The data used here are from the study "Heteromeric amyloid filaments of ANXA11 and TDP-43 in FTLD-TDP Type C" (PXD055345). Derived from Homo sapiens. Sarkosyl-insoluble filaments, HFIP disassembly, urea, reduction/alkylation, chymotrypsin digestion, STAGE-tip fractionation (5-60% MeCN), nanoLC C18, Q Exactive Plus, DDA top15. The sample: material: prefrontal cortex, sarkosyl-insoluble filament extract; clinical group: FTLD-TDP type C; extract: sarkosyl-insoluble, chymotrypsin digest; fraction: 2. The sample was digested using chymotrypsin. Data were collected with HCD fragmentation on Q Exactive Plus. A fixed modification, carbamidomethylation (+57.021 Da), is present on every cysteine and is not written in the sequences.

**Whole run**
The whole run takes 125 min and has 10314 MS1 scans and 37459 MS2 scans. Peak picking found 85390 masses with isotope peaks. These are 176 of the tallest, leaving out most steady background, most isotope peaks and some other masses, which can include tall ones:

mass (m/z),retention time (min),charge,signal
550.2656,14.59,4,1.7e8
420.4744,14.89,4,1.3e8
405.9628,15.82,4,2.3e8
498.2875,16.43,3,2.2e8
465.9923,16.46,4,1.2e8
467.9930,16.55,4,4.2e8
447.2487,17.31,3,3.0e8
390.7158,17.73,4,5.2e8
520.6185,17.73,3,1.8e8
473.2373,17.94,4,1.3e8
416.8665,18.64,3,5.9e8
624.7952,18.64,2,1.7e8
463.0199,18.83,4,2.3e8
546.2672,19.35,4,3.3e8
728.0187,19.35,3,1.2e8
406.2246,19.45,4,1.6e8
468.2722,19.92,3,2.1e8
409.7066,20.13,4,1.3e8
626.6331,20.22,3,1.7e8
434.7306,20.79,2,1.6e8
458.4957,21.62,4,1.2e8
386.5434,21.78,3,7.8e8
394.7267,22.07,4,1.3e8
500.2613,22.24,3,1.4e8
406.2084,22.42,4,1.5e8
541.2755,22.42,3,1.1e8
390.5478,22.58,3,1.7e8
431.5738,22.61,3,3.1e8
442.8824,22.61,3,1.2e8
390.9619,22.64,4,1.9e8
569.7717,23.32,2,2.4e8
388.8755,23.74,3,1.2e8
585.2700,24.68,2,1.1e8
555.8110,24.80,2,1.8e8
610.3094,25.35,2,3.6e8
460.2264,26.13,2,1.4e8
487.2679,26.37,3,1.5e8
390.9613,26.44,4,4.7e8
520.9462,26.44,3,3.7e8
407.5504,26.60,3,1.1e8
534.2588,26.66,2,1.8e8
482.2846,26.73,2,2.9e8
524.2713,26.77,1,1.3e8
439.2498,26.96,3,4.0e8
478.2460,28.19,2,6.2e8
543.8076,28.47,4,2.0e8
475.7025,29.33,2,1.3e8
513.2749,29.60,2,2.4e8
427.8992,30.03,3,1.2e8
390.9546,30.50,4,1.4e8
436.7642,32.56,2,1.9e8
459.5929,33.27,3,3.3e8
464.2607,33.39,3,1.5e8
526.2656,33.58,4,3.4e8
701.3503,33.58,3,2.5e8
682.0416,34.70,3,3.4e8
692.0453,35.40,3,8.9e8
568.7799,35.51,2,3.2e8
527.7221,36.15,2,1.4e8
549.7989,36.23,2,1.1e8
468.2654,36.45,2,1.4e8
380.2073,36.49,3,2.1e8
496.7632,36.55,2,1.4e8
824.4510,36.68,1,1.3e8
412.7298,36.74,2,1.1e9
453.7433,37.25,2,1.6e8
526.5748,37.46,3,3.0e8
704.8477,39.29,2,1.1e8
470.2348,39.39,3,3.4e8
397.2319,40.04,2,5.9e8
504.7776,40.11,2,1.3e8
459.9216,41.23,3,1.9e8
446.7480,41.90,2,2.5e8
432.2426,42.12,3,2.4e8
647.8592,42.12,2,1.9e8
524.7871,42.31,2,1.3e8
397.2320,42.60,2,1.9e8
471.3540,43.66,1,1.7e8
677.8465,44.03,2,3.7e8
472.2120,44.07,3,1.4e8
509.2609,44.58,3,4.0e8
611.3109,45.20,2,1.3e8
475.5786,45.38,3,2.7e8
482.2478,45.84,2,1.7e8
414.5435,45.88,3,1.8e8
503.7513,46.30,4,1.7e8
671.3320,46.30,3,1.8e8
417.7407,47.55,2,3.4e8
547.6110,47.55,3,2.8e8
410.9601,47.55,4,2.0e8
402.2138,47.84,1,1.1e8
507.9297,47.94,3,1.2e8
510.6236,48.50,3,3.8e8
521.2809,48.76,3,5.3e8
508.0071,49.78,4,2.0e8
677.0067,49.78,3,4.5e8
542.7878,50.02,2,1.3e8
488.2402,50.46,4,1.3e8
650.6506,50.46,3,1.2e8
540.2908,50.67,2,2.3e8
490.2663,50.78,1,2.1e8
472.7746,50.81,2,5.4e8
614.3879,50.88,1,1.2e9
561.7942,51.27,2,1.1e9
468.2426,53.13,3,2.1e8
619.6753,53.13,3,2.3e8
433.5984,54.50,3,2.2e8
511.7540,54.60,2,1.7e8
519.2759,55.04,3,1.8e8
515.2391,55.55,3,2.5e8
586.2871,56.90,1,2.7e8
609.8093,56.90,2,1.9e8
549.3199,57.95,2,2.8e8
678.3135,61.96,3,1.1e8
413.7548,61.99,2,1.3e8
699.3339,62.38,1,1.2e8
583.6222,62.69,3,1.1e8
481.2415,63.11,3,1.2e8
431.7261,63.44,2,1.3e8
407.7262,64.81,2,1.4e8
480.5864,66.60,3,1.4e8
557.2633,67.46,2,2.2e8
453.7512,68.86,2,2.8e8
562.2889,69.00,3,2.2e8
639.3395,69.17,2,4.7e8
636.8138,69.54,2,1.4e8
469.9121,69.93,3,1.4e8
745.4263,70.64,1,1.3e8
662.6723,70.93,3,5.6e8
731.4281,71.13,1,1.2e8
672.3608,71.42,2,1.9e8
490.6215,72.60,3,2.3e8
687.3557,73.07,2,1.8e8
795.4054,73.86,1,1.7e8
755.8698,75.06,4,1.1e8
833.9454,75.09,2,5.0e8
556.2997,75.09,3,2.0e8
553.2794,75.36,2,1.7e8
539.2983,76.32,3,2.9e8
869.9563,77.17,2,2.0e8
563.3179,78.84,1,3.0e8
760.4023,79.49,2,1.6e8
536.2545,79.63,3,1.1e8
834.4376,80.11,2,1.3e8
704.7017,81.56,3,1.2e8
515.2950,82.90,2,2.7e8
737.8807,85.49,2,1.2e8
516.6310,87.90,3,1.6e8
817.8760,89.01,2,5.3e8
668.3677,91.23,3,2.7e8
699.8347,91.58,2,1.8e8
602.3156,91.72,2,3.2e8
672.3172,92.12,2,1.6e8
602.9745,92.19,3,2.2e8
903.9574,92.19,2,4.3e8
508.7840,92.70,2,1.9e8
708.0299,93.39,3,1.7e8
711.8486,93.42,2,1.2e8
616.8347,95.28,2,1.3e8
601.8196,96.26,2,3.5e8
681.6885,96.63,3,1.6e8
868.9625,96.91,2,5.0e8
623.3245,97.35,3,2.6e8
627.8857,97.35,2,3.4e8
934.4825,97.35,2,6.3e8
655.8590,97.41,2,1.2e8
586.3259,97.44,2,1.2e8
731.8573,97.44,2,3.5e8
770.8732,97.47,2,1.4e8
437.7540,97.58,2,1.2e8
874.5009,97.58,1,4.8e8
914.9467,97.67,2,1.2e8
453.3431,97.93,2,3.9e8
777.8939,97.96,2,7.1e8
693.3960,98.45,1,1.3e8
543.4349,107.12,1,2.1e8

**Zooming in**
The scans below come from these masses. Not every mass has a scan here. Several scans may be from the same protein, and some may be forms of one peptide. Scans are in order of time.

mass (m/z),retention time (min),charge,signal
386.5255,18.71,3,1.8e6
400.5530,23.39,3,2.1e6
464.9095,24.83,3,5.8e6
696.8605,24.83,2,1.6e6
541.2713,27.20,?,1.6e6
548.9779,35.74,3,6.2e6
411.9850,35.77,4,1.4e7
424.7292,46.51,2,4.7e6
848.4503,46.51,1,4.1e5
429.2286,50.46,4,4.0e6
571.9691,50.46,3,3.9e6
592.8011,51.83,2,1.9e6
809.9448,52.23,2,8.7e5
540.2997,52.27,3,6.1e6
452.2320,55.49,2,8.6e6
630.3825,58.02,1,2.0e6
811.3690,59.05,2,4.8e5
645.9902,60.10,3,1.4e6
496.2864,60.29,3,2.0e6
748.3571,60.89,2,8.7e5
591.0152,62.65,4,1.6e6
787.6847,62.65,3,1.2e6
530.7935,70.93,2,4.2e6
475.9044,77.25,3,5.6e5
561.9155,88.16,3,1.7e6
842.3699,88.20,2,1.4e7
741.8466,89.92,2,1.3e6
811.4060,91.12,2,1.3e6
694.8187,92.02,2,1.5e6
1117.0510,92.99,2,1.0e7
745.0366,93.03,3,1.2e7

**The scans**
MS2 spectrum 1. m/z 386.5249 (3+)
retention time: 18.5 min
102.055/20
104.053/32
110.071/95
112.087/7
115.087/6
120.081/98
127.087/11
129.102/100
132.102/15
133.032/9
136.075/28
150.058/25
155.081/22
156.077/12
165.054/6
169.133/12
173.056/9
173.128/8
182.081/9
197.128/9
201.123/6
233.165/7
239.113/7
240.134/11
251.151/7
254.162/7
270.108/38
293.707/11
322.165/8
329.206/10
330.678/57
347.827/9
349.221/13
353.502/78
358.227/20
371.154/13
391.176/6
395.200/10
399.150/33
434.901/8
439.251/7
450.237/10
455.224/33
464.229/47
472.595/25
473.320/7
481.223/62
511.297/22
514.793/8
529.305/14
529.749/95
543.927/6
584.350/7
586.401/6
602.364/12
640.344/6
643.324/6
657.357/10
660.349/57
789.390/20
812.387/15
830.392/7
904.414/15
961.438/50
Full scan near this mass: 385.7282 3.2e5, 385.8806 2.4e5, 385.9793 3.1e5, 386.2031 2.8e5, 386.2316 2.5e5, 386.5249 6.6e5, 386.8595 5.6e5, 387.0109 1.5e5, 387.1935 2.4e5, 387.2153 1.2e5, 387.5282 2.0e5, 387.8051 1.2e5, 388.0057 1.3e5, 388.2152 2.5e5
Annotated peaks: none made
Shortlist: unidentified

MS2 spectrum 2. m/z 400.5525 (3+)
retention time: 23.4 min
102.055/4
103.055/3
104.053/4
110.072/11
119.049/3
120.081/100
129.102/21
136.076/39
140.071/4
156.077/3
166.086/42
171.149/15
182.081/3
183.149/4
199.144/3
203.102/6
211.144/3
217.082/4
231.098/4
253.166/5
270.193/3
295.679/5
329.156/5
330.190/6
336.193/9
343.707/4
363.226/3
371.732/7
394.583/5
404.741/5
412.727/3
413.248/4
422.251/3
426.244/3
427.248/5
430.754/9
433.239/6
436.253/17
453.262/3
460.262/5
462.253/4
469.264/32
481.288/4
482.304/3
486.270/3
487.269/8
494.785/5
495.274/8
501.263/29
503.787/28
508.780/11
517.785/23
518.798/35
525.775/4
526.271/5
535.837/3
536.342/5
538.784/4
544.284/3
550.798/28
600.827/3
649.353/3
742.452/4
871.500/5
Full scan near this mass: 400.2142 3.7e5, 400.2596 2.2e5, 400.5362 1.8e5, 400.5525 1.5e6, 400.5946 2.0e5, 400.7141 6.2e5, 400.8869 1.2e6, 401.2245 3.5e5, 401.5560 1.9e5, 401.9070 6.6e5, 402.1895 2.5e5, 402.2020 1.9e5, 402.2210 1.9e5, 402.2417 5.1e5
Annotated peaks: immonium F 120.081, y1 166.086, immonium Y 136.076, b8²⁺ 517.785, b7²⁺ 436.253, b8-H2O²⁺ 508.780, b6²⁺ 371.732, b2-NH3 253.166, b7 871.500, b7-H2O²⁺ 427.248, immonium E 102.055, TD internal 217.082, b6 742.452, b2 270.193
Shortlist: {"IRKKTDEYF": 0.98}
Source protein: TBC1 domain family member 17 (TBC1D17, Q9HA65)

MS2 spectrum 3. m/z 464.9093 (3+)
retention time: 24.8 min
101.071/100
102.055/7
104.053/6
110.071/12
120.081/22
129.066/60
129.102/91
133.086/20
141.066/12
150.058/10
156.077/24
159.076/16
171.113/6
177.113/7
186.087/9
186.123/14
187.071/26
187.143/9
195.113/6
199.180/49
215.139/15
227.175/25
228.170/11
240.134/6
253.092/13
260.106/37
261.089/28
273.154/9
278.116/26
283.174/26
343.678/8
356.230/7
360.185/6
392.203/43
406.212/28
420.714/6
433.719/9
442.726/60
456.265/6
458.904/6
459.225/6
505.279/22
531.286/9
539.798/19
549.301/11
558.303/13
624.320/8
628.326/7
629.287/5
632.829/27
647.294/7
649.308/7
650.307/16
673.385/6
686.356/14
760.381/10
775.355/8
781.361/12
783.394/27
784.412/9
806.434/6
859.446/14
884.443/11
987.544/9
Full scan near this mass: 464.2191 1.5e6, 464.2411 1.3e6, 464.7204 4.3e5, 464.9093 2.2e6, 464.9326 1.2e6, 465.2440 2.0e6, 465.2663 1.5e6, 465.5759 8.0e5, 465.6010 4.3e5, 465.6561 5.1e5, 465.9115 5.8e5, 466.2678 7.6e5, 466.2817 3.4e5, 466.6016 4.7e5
Annotated peaks: a2 101.071, b2 129.066, y2-H2O 260.106, y3 406.212, y2-NH3 261.089, y12²⁺ 632.829, y2 278.116, y4 505.279, y10²⁺ 539.798, b12²⁺ 558.303, b12-H2O²⁺ 549.301, y1 150.058, SGK internal 273.154, y10-NH3²⁺ 531.286, b3 186.087, y12-NH3²⁺ 624.320, b9 775.355, immonium E 102.055, VKQ internal 356.230, parent-H2O³⁺ 458.904, y7 806.434, immonium M 104.053, SGKS internal 360.185
Shortlist: {"GAGESGKSTIVKQM": 0.99}
Source protein: Guanine nucleotide-binding protein G(o) subunit alpha (GNAO1, P09471) (or a close relative)

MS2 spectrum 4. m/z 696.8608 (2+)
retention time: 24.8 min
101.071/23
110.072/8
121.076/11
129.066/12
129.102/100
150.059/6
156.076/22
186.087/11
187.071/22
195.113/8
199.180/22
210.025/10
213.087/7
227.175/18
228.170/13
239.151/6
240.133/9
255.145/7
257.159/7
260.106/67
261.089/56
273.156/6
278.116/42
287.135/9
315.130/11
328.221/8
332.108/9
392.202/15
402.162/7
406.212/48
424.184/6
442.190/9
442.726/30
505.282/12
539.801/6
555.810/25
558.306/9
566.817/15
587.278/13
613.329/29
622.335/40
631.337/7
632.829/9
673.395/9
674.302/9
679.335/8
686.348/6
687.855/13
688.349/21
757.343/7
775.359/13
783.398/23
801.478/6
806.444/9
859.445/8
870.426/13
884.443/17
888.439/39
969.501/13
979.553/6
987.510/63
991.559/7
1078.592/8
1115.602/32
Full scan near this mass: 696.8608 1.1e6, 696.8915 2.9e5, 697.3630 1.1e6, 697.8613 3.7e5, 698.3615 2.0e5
The same neutral mass as scan 3, at another charge and at about the same time. The peaks in common include that scan's b12²⁺, y1, y2, y3, y4, y7, y10²⁺ and y12²⁺.
Annotated peaks: y2-H2O 260.106, b11 987.510, y2-NH3 261.089, y3 406.212, y2 278.116, b13²⁺ 622.335, b10 888.439, b12 1115.602, b13-H2O²⁺ 613.329, a2 101.071, GE internal 187.071, parent-NH3²⁺ 688.349, b10-H2O 870.426, b9 775.359, b11-H2O 969.501, b7 587.278, VK internal 228.170, parent-H2O²⁺ 687.855, b2 129.066, y4 505.282, b3 186.087, b4 315.130, b12²⁺ 558.306, y12²⁺ 632.829, y7 806.444, a4 287.135, y10 1078.592, KQ internal 257.159, b5 402.162, b9-H2O 757.343, SGK-H2O internal 255.145, y9 991.559, y10²⁺ 539.801, y1 150.059, SGK internal 273.156
Shortlist: {"GAGESGKSTIVKQM": 0.99}
Source protein: Guanine nucleotide-binding protein G(o) subunit alpha (GNAO1, P09471) (or a close relative)

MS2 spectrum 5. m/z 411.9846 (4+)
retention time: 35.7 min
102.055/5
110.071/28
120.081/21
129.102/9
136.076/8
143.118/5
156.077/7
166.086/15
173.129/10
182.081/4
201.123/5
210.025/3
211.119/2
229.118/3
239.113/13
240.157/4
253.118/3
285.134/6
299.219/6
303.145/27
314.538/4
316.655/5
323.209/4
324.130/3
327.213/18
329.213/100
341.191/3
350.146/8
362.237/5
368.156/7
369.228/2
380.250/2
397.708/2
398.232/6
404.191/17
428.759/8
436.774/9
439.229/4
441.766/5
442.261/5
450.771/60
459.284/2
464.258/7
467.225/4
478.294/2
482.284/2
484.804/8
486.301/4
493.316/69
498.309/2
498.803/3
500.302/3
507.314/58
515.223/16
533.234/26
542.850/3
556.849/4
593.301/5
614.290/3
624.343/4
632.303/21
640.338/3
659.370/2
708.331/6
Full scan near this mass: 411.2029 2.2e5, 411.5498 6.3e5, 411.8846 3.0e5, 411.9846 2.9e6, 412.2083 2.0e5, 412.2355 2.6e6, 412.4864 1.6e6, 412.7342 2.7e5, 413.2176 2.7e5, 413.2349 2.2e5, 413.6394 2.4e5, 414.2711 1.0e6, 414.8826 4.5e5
Annotated peaks: b8²⁺ 450.771, b9²⁺ 507.314, immonium H 110.071, y2 303.145, y4 533.234, y5 632.303, immonium F 120.081, y3 404.191, y4-H2O 515.223, y1 166.086, TH internal 239.113, ETH-H2O internal 350.146, ETH internal 368.156, y2-H2O 285.134, VE-CO internal 201.123, b8-H2O²⁺ 441.766, immonium E 102.055, y5²⁺ 316.655, b8-NH3²⁺ 442.261, VETH internal 467.225, b10²⁺ 556.849, b9-NH3²⁺ 498.803, VE internal 229.118, y5-H2O 614.290, b9-H2O²⁺ 498.309, TH-CO internal 211.119
Shortlist: {"RTRVKTTGIVETHF": 0.90}
Source protein: Guanine nucleotide-binding protein G(o) subunit alpha (GNAO1, P09471) (or a close relative)

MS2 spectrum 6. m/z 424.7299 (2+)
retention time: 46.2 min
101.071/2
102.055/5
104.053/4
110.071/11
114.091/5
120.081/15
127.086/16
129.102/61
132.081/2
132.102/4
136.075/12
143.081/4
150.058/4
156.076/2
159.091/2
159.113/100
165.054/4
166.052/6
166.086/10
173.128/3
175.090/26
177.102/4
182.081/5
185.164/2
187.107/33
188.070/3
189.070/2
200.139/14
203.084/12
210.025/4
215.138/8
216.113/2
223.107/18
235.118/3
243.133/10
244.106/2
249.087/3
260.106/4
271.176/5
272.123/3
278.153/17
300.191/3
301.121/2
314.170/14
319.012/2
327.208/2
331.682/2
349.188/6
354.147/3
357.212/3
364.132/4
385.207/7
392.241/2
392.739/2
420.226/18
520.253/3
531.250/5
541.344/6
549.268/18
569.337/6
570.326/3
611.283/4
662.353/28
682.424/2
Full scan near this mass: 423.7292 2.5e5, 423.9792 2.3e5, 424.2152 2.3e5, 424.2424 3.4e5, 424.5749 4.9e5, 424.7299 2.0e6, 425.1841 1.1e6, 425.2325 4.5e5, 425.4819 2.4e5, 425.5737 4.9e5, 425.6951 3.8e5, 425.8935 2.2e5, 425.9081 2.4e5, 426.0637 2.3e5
Annotated peaks: a2 159.113, b2 187.107, y6 662.353, y4 420.226, y5 549.268, y2 278.153, LEA internal 314.170, LEAA internal 385.207, y3 349.188, AAK internal 271.176, immonium E 102.055, immonium M 104.053, y1 150.058, b3 300.191, EAA internal 272.123, y6²⁺ 331.682
Shortlist: {"SVLEAAKM": 0.99}
Source protein: Peroxiredoxin-like 2A (PRXL2A, Q9BRX8)

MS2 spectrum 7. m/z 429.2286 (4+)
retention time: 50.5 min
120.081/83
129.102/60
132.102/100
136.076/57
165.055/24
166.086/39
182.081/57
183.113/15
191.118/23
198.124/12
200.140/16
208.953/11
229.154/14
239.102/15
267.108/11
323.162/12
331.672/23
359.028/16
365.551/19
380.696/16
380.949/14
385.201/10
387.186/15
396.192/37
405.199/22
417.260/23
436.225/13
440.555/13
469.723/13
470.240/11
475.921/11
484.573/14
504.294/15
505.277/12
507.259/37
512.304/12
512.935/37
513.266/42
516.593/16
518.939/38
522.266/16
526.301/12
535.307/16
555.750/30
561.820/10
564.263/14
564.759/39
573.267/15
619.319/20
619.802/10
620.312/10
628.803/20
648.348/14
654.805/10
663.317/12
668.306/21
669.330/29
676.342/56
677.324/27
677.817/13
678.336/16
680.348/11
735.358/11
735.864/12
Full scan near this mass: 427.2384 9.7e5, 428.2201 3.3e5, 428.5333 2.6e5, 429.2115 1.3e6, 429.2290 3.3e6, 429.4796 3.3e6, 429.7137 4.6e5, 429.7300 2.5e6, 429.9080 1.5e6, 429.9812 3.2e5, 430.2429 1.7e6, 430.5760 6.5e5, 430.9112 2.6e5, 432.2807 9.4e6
Annotated peaks: y1 132.102, immonium F 120.081, b9²⁺ 564.759, b6-H2O²⁺ 396.192, b9-H2O²⁺ 555.750, b11-H2O²⁺ 669.330, b5-H2O²⁺ 331.672, b6²⁺ 405.199, b10²⁺ 628.803, b11²⁺ 678.336, EKE internal 387.186, b7-H2O²⁺ 469.723, b5-NH3 663.317, b12²⁺ 13C 735.864, b5 680.348, b2 267.108, b12²⁺ 735.358, b10-H2O²⁺ 619.802
Shortlist: {"EHREKEFGDKVNLL": 0.99}
Source protein: Peroxiredoxin-like 2A (PRXL2A, Q9BRX8)

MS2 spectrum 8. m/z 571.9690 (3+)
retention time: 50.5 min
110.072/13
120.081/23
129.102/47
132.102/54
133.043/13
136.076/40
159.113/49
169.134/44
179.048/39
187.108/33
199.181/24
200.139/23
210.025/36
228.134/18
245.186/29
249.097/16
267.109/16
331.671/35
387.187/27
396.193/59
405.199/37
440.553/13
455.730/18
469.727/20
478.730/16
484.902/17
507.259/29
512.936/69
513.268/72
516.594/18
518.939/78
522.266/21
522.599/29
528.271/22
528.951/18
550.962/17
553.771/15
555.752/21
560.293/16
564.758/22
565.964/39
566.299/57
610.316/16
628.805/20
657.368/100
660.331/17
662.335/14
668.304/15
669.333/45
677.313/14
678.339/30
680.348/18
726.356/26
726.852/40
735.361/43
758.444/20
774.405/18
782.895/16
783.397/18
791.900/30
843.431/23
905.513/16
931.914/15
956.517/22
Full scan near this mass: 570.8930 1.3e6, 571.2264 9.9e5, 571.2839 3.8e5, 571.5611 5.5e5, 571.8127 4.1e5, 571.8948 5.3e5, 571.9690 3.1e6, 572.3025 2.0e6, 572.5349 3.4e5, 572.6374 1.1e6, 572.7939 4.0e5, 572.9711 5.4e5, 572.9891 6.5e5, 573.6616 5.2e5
The same neutral mass as scan 7, at another charge and at about the same time. Shared peaks include that scan's b2, b5, b6²⁺, b9²⁺, b10²⁺, b11²⁺, b12²⁺ and y1.
Annotated peaks: b6-H2O²⁺ 396.193, parent-NH3³⁺ 566.299, y1 132.102, b11-H2O²⁺ 669.333, b12²⁺ 735.361, b12-NH3²⁺ 726.852, parent-H2O³⁺ 565.964, b6²⁺ 405.199, b5-H2O²⁺ 331.671, b13²⁺ 791.900, b11²⁺ 678.339, y2 245.186, EKE internal 387.187, b12-H2O²⁺ 726.356, NL-CO internal 200.139, immonium F 120.081, b9²⁺ 564.758, b9-H2O²⁺ 555.752, b10²⁺ 628.805, b7-H2O²⁺ 469.727, y7 758.444, b13-H2O²⁺ 13C 783.397, y13³⁺ 528.951, NL internal 228.134, b5 680.348, b13-H2O²⁺ 782.895, b2-H2O 249.097, y8 905.513, b2 267.109, b7²⁺ 478.730, b5-H2O 662.335, immonium H 110.072
Shortlist: {"EHREKEFGDKVNLL": 0.99}
Source protein: Peroxiredoxin-like 2A (PRXL2A, Q9BRX8)

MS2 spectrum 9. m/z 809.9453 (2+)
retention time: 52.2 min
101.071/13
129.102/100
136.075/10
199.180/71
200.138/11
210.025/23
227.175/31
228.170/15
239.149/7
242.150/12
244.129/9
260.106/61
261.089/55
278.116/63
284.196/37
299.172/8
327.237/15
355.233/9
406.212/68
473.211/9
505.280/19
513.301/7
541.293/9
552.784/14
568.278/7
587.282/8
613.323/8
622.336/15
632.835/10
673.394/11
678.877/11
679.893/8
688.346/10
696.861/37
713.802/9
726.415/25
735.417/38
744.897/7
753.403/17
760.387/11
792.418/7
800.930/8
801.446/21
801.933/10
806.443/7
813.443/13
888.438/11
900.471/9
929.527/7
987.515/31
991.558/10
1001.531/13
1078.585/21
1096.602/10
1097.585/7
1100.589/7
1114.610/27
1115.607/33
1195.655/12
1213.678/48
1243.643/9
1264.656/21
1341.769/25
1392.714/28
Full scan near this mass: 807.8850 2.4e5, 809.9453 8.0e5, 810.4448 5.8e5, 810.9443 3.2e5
Relative to scan 4, the neutral mass is about 226.17 Da heavier. Recurring here: scan 4's y2, y3, y4, y7, y9, y10 and y12²⁺. Shifted by that mass: scan 4's b2 to 355.233 (b4 here), b4 to 541.293 (b6 here), b7 to 813.443 (b9 here), b9 to 1001.531 (b11 here), b10 to 1114.610 (b12 here).
Annotated peaks: a2 199.180, y3 406.212, y2 278.116, y2-H2O 260.106, y2-NH3 261.089, b13 1213.678, b15²⁺ 735.417, y14²⁺ 696.861, b3 284.196, b12 13C 1115.607, b2 227.175, y14 1392.714, b12 1114.610, b15-H2O²⁺ 726.415, b14 1341.769, y10 1078.585, y12 1264.656, y4 505.280, y15²⁺ 753.403, a4 327.237, VK internal 228.170, b9 813.443, immonium Q 101.071, b11 1001.531, LGA internal 242.150, b13-H2O 1195.655, b12-H2O 1096.602, y9 991.558, y12²⁺ 632.835, y14-NH3²⁺ 688.346, b6 541.293, b10 900.471, b4 355.233, LGAG internal 299.172, y7 806.443, b12-NH3 1097.585, a6 513.301
Shortlist: {"LLGAGESGKSTIVKQM": 0.99}
Source protein: Guanine nucleotide-binding protein G(o) subunit alpha (GNAO1, P09471) (or a close relative)

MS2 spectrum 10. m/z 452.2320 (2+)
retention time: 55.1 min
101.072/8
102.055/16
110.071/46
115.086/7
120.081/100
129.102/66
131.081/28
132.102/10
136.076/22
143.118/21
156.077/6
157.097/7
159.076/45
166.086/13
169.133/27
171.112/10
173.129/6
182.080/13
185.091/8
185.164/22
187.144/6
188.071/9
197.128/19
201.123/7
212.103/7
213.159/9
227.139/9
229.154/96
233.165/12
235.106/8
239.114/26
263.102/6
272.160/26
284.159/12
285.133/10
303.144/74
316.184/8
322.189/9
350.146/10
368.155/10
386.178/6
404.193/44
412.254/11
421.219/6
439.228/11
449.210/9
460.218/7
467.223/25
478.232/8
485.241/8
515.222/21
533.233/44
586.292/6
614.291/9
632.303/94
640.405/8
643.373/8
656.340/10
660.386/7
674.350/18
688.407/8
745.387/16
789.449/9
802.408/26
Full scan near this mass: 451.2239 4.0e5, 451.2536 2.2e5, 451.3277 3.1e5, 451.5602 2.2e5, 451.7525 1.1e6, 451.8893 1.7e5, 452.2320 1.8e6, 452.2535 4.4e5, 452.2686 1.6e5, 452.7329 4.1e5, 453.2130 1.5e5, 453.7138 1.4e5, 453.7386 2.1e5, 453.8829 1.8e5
Relative to scan 5, the neutral mass is about 741.46 Da lighter. The peaks in common include scan 5's y1, y2, y3, y4 and y5.
Annotated peaks: immonium F 120.081, y5 632.303, y2 303.144, immonium H 110.071, b2 159.076, y3 404.193, y4 533.233, a2 131.081, TH internal 239.114, y7 802.408, b3 272.160, VETH internal 467.223, IV-CO internal 185.164, GI-CO internal 143.118, y4-H2O 515.222, immonium E 102.055, y6 745.387, y1 166.086, GI internal 171.112, ETH internal 368.155, ETH-H2O internal 350.146, y2-H2O 285.133, IV internal 213.159, y5-H2O 614.291, y3-H2O 386.178
Shortlist: {"TGIVETHF": 0.99}
Source protein: Guanine nucleotide-binding protein G(o) subunit alpha (GNAO1, P09471) (or a close relative)

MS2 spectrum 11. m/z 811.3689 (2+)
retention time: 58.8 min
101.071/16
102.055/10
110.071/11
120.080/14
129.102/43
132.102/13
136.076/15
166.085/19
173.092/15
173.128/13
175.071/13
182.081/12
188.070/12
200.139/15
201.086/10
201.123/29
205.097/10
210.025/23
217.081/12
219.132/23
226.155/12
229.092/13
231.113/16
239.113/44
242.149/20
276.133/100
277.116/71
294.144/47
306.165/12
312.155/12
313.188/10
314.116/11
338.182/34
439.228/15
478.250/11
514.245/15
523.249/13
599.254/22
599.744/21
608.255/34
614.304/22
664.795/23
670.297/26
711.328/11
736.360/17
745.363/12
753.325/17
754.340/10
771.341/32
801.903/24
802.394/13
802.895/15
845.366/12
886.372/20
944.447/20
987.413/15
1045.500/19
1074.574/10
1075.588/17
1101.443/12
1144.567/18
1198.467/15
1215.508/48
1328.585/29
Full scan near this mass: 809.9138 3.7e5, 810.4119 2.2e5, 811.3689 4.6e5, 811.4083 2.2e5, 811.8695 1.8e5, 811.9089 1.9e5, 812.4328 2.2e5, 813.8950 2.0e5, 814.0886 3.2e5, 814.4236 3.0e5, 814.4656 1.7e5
Annotated peaks: y2-H2O 276.133, y2-NH3 277.116, b11 1215.508, y2 294.144, b2 239.113, b11²⁺ 608.255, b3 338.182, b7 771.341, b12 1328.585, VT internal 201.123, b6 670.297, b12²⁺ 664.795, b5 599.254, b11-NH3²⁺ 599.744, b8 886.372, IQ internal 242.149, y1 166.085, b7-H2O 753.325, y6 736.360, immonium Q 101.071, AT internal 173.092, b11-NH3 1198.467, b4 439.228, b9 987.413, immonium F 120.080, NN internal 229.092, VT-CO internal 173.128, TD internal 217.081, immonium H 110.071
Shortlist: {"THVTCATDTNNIQF": 0.99}
Source protein: a variant or close relative of Guanine nucleotide-binding protein G(o) subunit alpha (GNAO1, P09471)

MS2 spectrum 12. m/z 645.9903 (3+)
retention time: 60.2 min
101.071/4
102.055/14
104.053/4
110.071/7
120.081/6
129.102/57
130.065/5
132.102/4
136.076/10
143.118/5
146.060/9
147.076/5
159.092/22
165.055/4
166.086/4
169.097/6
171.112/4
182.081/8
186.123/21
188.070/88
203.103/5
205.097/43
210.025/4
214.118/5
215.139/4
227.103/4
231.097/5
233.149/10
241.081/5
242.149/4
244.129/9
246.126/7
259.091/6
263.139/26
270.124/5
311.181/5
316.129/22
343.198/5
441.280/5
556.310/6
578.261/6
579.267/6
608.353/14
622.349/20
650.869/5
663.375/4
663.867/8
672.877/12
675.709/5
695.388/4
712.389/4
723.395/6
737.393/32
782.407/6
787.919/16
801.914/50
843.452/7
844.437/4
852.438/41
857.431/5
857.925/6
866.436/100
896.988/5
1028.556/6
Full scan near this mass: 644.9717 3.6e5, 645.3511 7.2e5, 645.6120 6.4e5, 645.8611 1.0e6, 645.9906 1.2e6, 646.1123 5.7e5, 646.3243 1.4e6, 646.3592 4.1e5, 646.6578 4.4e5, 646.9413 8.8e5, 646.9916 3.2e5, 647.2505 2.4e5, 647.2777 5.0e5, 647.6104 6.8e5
Annotated peaks: b16²⁺ 866.436, b15²⁺ 801.914, y1 205.097, b7 737.393, y2-H2O 316.129, immonium W 159.092, b12²⁺ 622.349, immonium E 102.055, b6 608.353, b13²⁺ 672.877, b13-H2O²⁺ 663.867, b16-NH3²⁺ 857.925, EE internal 259.091, EE-H2O internal 241.081, b3 311.181, TE-CO internal 203.103, b16-H2O²⁺ 857.431, TE internal 231.097
Shortlist: {"GPRPTVERGPPVTEEEW": 0.90}
Source protein: TBC1 domain family member 17 (TBC1D17, Q9HA65)

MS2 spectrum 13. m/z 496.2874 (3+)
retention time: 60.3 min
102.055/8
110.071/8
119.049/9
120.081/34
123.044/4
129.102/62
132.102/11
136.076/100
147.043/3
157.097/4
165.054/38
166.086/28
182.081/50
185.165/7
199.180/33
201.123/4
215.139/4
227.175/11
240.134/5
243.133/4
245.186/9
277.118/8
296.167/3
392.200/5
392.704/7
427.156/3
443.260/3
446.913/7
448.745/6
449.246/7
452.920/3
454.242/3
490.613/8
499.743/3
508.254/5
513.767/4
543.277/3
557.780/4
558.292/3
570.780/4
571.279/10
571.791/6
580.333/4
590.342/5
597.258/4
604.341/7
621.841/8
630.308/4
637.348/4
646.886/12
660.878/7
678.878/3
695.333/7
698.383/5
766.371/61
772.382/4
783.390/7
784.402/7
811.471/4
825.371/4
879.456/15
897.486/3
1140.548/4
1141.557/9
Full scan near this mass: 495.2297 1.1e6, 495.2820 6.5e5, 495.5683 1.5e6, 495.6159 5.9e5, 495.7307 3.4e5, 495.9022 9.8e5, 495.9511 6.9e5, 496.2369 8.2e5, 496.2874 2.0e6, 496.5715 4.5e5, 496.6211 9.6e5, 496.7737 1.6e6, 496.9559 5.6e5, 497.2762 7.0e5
Annotated peaks: y1 132.102, y2 245.186, b12²⁺ 621.841, immonium E 102.055, parent-NH3³⁺ 490.613, b10²⁺ 508.254, b2-H2O 240.134, b8 772.382, b6 630.308, b10-NH3²⁺ 499.743, b5 543.277
Shortlist: {"KEDGISAAKDVKLL": 0.90}
Source protein: Guanine nucleotide-binding protein G(o) subunit alpha (GNAO1, P09471)
Likely interfering peptide: LLAERDLY, 2+, precursor 496.77. Ions: y1 182.081, b2 227.175, y5 695.333, b6 698.383, y6 766.371, b7 811.471, y7 879.456

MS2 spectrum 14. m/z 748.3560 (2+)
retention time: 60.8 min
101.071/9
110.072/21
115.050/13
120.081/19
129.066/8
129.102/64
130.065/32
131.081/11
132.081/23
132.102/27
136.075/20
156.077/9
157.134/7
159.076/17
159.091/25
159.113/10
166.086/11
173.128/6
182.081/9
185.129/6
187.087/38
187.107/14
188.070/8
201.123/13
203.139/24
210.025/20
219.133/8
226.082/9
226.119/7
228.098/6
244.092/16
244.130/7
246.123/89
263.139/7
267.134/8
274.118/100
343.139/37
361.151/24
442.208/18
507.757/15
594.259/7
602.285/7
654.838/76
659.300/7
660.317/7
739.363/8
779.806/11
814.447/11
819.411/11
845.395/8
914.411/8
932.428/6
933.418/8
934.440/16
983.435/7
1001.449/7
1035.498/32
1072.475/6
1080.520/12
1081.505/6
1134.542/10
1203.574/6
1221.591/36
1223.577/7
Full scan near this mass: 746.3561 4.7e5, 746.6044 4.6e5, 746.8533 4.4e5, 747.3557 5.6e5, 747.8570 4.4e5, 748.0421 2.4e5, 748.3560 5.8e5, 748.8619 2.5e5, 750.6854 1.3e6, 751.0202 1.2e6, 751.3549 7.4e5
Annotated peaks: b2 274.118, a2 246.123, b3-H2O 343.139, y13 1221.591, y11 1035.498, y1 132.102, immonium W 159.091, b3 361.151, y2 203.139, b4-H2O 442.208, SA internal 159.076, y10 934.440, SV internal 187.107, VT internal 201.123, SA-CO internal 131.081, y9 819.411, SV-CO internal 159.113, y12 1134.542, GA-CO internal 101.071, b8 933.418, GA internal 129.066, DK internal 244.130, y13-H2O²⁺ 602.285, b12-H2O²⁺ 594.259, y2-H2O 185.129, VT-CO internal 173.128, y13-H2O 1203.574
Shortlist: {"SWSVTDKEGAGSSAL at M+1": 0.99}
Source protein: Spermatid perinuclear RNA-binding protein (STRBP, Q96SI9)

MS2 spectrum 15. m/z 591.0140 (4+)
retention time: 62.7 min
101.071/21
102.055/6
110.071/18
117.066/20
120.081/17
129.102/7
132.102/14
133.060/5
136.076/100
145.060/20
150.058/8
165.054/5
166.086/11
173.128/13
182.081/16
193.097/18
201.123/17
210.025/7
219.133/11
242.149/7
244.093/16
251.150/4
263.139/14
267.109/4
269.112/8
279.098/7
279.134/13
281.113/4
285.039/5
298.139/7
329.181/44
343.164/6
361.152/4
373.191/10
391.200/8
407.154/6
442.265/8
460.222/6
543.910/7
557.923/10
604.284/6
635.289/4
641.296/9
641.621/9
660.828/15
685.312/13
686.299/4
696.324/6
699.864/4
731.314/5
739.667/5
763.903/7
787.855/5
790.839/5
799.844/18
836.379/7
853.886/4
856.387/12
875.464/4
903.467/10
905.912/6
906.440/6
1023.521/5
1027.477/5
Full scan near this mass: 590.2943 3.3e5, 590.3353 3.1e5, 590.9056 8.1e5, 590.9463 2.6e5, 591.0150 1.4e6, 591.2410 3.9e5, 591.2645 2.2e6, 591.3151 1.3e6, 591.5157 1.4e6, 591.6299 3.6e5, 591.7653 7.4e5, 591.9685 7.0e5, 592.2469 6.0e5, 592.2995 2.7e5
Annotated peaks: immonium Y 136.076, immonium Q 101.071, b2 145.060, a2 117.066, immonium H 110.071, y13²⁺ 799.844, y2-H2O 201.123, y1 132.102, y17³⁺ 685.312, y14²⁺ 856.387, y2 219.133, y15²⁺ 905.912, immonium E 102.055, YDQ internal 407.154, y15³⁺ 604.284, y18³⁺ 739.667, y12²⁺ 731.314, y13-H2O²⁺ 790.839
Shortlist: {"SGYDQVLHEDETTNRMHESL": 0.90}
Source protein: Guanine nucleotide-binding protein G(o) subunit alpha (GNAO1, P09471)

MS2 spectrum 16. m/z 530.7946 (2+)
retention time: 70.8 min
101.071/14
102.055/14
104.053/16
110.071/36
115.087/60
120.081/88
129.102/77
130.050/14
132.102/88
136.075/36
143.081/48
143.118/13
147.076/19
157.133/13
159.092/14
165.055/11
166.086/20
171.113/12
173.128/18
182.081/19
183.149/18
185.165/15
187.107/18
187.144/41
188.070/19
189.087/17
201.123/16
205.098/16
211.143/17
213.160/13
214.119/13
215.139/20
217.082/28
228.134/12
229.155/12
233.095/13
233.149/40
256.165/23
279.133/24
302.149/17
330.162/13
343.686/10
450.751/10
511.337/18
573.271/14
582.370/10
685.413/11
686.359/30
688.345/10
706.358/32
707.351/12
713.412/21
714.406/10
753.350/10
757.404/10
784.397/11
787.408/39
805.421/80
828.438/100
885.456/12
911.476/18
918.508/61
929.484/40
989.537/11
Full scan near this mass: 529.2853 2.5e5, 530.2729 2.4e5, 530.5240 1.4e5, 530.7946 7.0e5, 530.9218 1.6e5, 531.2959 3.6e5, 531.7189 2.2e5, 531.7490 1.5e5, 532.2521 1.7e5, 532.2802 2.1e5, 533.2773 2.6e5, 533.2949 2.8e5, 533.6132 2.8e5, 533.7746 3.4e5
Annotated peaks: b8 828.438, y1 132.102, y7 805.421, y8 918.508, a2 115.087, b2 143.081, y2 233.149, b9 929.484, y7-H2O 787.408, y6 706.358, DT internal 217.082, b3 256.165, b7 713.412, y2-H2O 215.139, b9-H2O 911.476, b5 511.337, DT-CO internal 189.087, immonium M 104.053, IV-CO internal 185.165, IV internal 213.160, y3-H2O 330.162, y9 989.537, a7 685.413, y6-H2O 688.345, y8-H2O²⁺ 450.751, b6 582.370
Shortlist: {"AAIVRAMDTL": 0.99}
Source protein: Guanine nucleotide-binding protein G(o) subunit alpha (GNAO1, P09471)

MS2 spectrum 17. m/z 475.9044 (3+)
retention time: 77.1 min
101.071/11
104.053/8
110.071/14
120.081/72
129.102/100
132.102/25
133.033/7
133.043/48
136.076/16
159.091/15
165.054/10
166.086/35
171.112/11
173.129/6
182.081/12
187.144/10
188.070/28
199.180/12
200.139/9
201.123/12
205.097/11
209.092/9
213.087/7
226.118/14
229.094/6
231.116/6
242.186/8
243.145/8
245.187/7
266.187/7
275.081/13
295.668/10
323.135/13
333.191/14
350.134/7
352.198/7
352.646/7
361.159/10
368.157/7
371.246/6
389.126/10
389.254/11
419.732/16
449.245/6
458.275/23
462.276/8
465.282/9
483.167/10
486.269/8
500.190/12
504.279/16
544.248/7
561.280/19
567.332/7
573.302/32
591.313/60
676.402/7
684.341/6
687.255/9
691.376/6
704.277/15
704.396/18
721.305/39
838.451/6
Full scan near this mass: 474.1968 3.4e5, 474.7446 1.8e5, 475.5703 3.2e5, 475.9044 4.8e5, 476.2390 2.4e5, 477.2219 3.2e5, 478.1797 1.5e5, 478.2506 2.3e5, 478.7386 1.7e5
Annotated peaks: immonium F 120.081, b5 591.313, immonium C(cam) 133.043, y5 721.305, b5-H2O 573.302, y4 561.280, b6 704.396, b4 504.279, immonium W 159.091, y5-NH3 704.277, y2 333.191, y1 205.097, b3 389.254, CNN internal 389.126, y5²⁺ 361.159, b2 242.186, b4-H2O 486.269, FDS internal 350.134, a6 676.402, y4-NH3 544.248, y5-NH3²⁺ 352.646, b3-H2O 371.246
Shortlist: {"KLFDSICNNKW at M+1": 0.99}
Source protein: a variant or close relative of Guanine nucleotide-binding protein G(o) subunit alpha (GNAO1, P09471)

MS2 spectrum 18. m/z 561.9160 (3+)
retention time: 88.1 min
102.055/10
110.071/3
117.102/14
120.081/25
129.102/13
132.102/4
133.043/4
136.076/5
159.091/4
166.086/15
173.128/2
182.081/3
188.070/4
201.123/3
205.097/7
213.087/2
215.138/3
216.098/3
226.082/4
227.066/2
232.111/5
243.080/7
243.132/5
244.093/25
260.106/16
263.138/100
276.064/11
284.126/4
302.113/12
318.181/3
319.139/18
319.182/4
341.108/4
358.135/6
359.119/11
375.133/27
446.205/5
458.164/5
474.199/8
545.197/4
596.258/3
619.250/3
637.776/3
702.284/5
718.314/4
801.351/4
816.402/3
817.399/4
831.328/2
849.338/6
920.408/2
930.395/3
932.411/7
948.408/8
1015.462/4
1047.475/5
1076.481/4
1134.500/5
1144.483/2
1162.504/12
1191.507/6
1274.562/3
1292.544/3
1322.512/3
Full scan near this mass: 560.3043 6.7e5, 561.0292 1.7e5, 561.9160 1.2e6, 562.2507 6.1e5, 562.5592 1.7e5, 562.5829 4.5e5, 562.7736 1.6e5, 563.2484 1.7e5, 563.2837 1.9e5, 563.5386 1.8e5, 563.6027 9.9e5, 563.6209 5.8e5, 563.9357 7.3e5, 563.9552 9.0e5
Annotated peaks: y2 263.138, b3 375.133, immonium F 120.081, b2 260.106, y1 166.086, CD internal 276.064, immonium E 102.055, b4 474.199, b10 1191.507, a2 232.111, a4 446.205, b9 1076.481, immonium C(cam) 133.043, b7 816.402, b10²⁺ 596.258, b11 1292.544, b11-H2O²⁺ 637.776
Shortlist: {"VCDVVSRMEDTEPF": 0.99}
Source protein: Guanine nucleotide-binding protein G(o) subunit alpha (GNAO1, P09471)

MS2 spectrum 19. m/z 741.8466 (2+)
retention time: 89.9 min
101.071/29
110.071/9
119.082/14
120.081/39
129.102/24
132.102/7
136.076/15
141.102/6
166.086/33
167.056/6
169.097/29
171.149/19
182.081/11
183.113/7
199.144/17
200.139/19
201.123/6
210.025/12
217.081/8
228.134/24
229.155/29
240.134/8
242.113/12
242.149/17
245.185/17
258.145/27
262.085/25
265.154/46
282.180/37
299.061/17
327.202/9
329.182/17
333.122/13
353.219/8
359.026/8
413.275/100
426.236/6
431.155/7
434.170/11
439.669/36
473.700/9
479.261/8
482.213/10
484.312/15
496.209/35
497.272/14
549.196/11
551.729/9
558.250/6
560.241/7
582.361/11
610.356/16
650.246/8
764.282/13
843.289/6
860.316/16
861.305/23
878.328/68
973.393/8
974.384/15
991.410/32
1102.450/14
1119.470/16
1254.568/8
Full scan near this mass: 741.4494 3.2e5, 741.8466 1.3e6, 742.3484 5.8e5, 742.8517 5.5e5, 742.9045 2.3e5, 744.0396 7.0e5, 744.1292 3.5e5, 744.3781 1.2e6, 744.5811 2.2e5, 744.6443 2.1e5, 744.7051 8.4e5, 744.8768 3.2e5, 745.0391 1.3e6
Annotated peaks: b8 878.328, y2 265.154, immonium F 120.081, y1 166.086, b9 991.410, immonium Q 101.071, b2 262.085, b8-NH3 861.305, b8-H2O 860.316, b10 1119.470, b9-NH3 974.384, b10-NH3 1102.450, b3 333.122, b7 764.282, b5 549.196, b4 434.170, QVV internal 327.202, b6 650.246
Shortlist: {"TCATDTNNIQVVF": 0.99}
Source protein: Guanine nucleotide-binding protein G(o) subunit alpha (GNAO1, P09471)

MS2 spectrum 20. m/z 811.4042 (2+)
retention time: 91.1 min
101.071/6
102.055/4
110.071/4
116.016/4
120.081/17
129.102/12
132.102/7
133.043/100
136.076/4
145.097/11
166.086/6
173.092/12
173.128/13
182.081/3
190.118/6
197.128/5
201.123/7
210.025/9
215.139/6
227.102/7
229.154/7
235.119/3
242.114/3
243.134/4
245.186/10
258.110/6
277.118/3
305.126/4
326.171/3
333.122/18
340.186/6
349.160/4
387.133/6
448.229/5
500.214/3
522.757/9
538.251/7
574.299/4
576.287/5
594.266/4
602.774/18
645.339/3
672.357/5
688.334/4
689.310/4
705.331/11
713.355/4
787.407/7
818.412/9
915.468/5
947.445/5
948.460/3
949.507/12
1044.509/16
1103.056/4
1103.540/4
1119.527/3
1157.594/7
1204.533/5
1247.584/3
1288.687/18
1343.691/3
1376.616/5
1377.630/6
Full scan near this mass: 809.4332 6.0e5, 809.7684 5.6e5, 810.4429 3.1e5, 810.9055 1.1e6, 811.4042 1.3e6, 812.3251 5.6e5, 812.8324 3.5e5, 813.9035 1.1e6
Annotated peaks: immonium C(cam) 133.043, y11 1288.687, b3 333.122, y8 949.507, b2 173.092, a2 145.097, PHNVQE internal 705.331, y2 245.186, y1 132.102, CPE internal 387.133, PEL internal 340.186, immonium Q 101.071, b12 13C 1377.630, b12 1376.616, PHNV internal 448.229, PHNVQ internal 576.287, a3 305.126, PELPH internal 574.299, PHN internal 349.160, immonium H 110.071, immonium E 102.055, CPEL internal 500.214, b10 1119.527, b11 1247.584
Shortlist: {"TACPELPHNVQEIL at M+1": 0.99}
Source protein: TBC1 domain family member 17 (TBC1D17, Q9HA65)

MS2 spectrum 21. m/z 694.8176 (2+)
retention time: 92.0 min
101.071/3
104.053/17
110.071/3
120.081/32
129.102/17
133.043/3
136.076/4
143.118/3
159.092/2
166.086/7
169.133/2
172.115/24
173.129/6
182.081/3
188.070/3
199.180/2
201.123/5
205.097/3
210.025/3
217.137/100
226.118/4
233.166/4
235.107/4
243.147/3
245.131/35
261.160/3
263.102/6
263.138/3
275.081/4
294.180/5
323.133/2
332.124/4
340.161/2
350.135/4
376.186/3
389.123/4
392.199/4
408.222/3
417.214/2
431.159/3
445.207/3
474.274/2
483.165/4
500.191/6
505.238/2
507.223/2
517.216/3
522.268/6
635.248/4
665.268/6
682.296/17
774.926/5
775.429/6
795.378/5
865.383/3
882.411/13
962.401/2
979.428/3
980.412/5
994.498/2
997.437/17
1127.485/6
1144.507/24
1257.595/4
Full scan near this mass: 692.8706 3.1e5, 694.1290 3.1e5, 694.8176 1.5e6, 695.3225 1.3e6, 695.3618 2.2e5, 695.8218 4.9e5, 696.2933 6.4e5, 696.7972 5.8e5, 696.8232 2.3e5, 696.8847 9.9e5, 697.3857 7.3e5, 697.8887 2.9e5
Annotated peaks: a2 217.137, b2 245.131, immonium F 120.081, y9 1144.507, y8 997.437, immonium M 104.053, y5 682.296, y7 882.411, y1 166.086, y9-NH3 1127.485, y5-NH3 665.268, FD internal 263.102, y4 522.268, SI-CO internal 173.129, SI internal 201.123, y6 795.378, y2 294.180, y8-NH3 980.412, FDS internal 350.135, FD-CO internal 235.107, CN internal 275.081, LF-CO internal 233.166, y10 1257.595, b3 392.199, CNN internal 389.123, FDS-H2O internal 332.124, LFD internal 376.186, CNNK internal 517.216, immonium C(cam) 133.043, y3 408.222, LF internal 261.160, y7-NH3 865.383, y8-H2O 979.428, b4 507.223, y4-NH3 505.238
Shortlist: {"MLFDSICNNKF": 0.99}
Source protein: Guanine nucleotide-binding protein G(o) subunit alpha (GNAO1, P09471)

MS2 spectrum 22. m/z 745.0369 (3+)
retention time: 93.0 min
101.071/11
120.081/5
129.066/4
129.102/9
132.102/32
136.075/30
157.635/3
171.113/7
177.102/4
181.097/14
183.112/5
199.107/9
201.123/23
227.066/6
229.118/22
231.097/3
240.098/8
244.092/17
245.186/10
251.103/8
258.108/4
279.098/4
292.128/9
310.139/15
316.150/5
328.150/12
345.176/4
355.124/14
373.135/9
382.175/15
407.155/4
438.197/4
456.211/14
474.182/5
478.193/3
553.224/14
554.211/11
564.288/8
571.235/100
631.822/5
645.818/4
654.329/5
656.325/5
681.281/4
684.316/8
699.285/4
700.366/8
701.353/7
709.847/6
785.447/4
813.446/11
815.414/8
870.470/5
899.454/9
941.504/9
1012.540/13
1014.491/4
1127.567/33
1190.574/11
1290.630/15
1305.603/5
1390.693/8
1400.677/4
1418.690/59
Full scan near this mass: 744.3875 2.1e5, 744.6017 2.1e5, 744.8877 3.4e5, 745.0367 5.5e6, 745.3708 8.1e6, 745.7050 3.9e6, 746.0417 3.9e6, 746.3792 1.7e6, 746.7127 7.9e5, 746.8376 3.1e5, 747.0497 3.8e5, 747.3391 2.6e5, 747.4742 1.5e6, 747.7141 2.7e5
Annotated peaks: PTEQD internal 571.235, b13 1418.690, b11 1127.567, y1 132.102, immonium Y 136.075, a2 201.123, b2 229.118, QD internal 244.092, b12 1290.630, PTE-H2O internal 310.139, EQD-H2O internal 355.124, QPTE internal 456.211, PT-H2O internal 181.097, b10 1012.540, PTE internal 328.150, b7 813.446, immonium Q 101.071, y2 245.186, b9 941.504, YQ internal 292.128, PT internal 199.107, EQD internal 373.135, a13 1390.693, DY-CO internal 251.103, y7 815.414, b11²⁺ 564.288, PTEQDI internal 684.316, EQ-H2O internal 240.098, b6 700.366, IG internal 171.113, b13²⁺ 709.847, TEQD internal 474.182, b3 316.150, b8 870.470, b12²⁺ 645.818, EQ internal 258.108, DYQ internal 407.155, DY internal 279.098, GA internal 129.066, b13-H2O 1400.677, a7 785.447, ADYQ internal 478.193, TE internal 231.097
Shortlist: {"LDSLDRIGAADYQPTEQDIL": 0.99}
Source protein: Guanine nucleotide-binding protein G(o) subunit alpha (GNAO1, P09471)

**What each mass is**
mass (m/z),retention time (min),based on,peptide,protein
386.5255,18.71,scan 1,unknown,-
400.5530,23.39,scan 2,IRKKTDEYF,TBC1D17
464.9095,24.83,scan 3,GAGESGKSTIVKQM,GNAO1 (or a close relative)
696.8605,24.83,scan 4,GAGESGKSTIVKQM,GNAO1 (or a close relative)
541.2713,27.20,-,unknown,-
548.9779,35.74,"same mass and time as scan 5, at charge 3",RTRVKTTGIVETHF,GNAO1 (or a close relative)
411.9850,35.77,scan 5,RTRVKTTGIVETHF,GNAO1 (or a close relative)
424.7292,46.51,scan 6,SVLEAAKM,PRXL2A
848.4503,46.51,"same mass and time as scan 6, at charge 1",SVLEAAKM,PRXL2A
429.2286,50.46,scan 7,EHREKEFGDKVNLL,PRXL2A
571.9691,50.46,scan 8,EHREKEFGDKVNLL,PRXL2A
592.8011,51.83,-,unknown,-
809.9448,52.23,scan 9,LLGAGESGKSTIVKQM,GNAO1 (or a close relative)
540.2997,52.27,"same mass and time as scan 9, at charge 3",LLGAGESGKSTIVKQM,GNAO1 (or a close relative)
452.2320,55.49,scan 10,TGIVETHF,GNAO1 (or a close relative)
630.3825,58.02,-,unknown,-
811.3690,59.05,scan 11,THVTCATDTNNIQF,a variant or close relative of GNAO1
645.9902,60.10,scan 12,GPRPTVERGPPVTEEEW,TBC1D17
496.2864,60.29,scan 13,KEDGISAAKDVKLL,GNAO1
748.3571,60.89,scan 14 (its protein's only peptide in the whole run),SWSVTDKEGAGSSAL at M+1,STRBP (rests on one peptide)
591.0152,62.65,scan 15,SGYDQVLHEDETTNRMHESL,GNAO1
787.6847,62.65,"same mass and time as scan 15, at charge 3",SGYDQVLHEDETTNRMHESL,GNAO1
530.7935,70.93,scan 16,AAIVRAMDTL,GNAO1
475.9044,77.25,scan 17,KLFDSICNNKW at M+1,a variant or close relative of GNAO1
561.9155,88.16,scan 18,VCDVVSRMEDTEPF,GNAO1
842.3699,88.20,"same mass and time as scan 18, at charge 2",VCDVVSRMEDTEPF,GNAO1
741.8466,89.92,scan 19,TCATDTNNIQVVF,GNAO1
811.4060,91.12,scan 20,TACPELPHNVQEIL at M+1,TBC1D17
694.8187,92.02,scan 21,MLFDSICNNKF,GNAO1
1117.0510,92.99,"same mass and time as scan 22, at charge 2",LDSLDRIGAADYQPTEQDIL,GNAO1
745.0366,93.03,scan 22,LDSLDRIGAADYQPTEQDIL,GNAO1

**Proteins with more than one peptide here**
- Scans 2, 12 and 20: 3 peptides of TBC1 domain family member 17 (TBC1D17, Q9HA65). These scans cover residues 270-286, 340-348 and 579-592 of its 648 residues.
- Scans 3, 4, 5, 9, 10, 11, 13, 15, 16, 17, 18, 19, 21 and 22: 13 peptides of Guanine nucleotide-binding protein G(o) subunit alpha (GNAO1, P09471) or of its close relatives.
- Scans 6, 7 and 8: 2 peptides of Peroxiredoxin-like 2A (PRXL2A, Q9BRX8). These scans cover residues 197-218 of its 229 residues.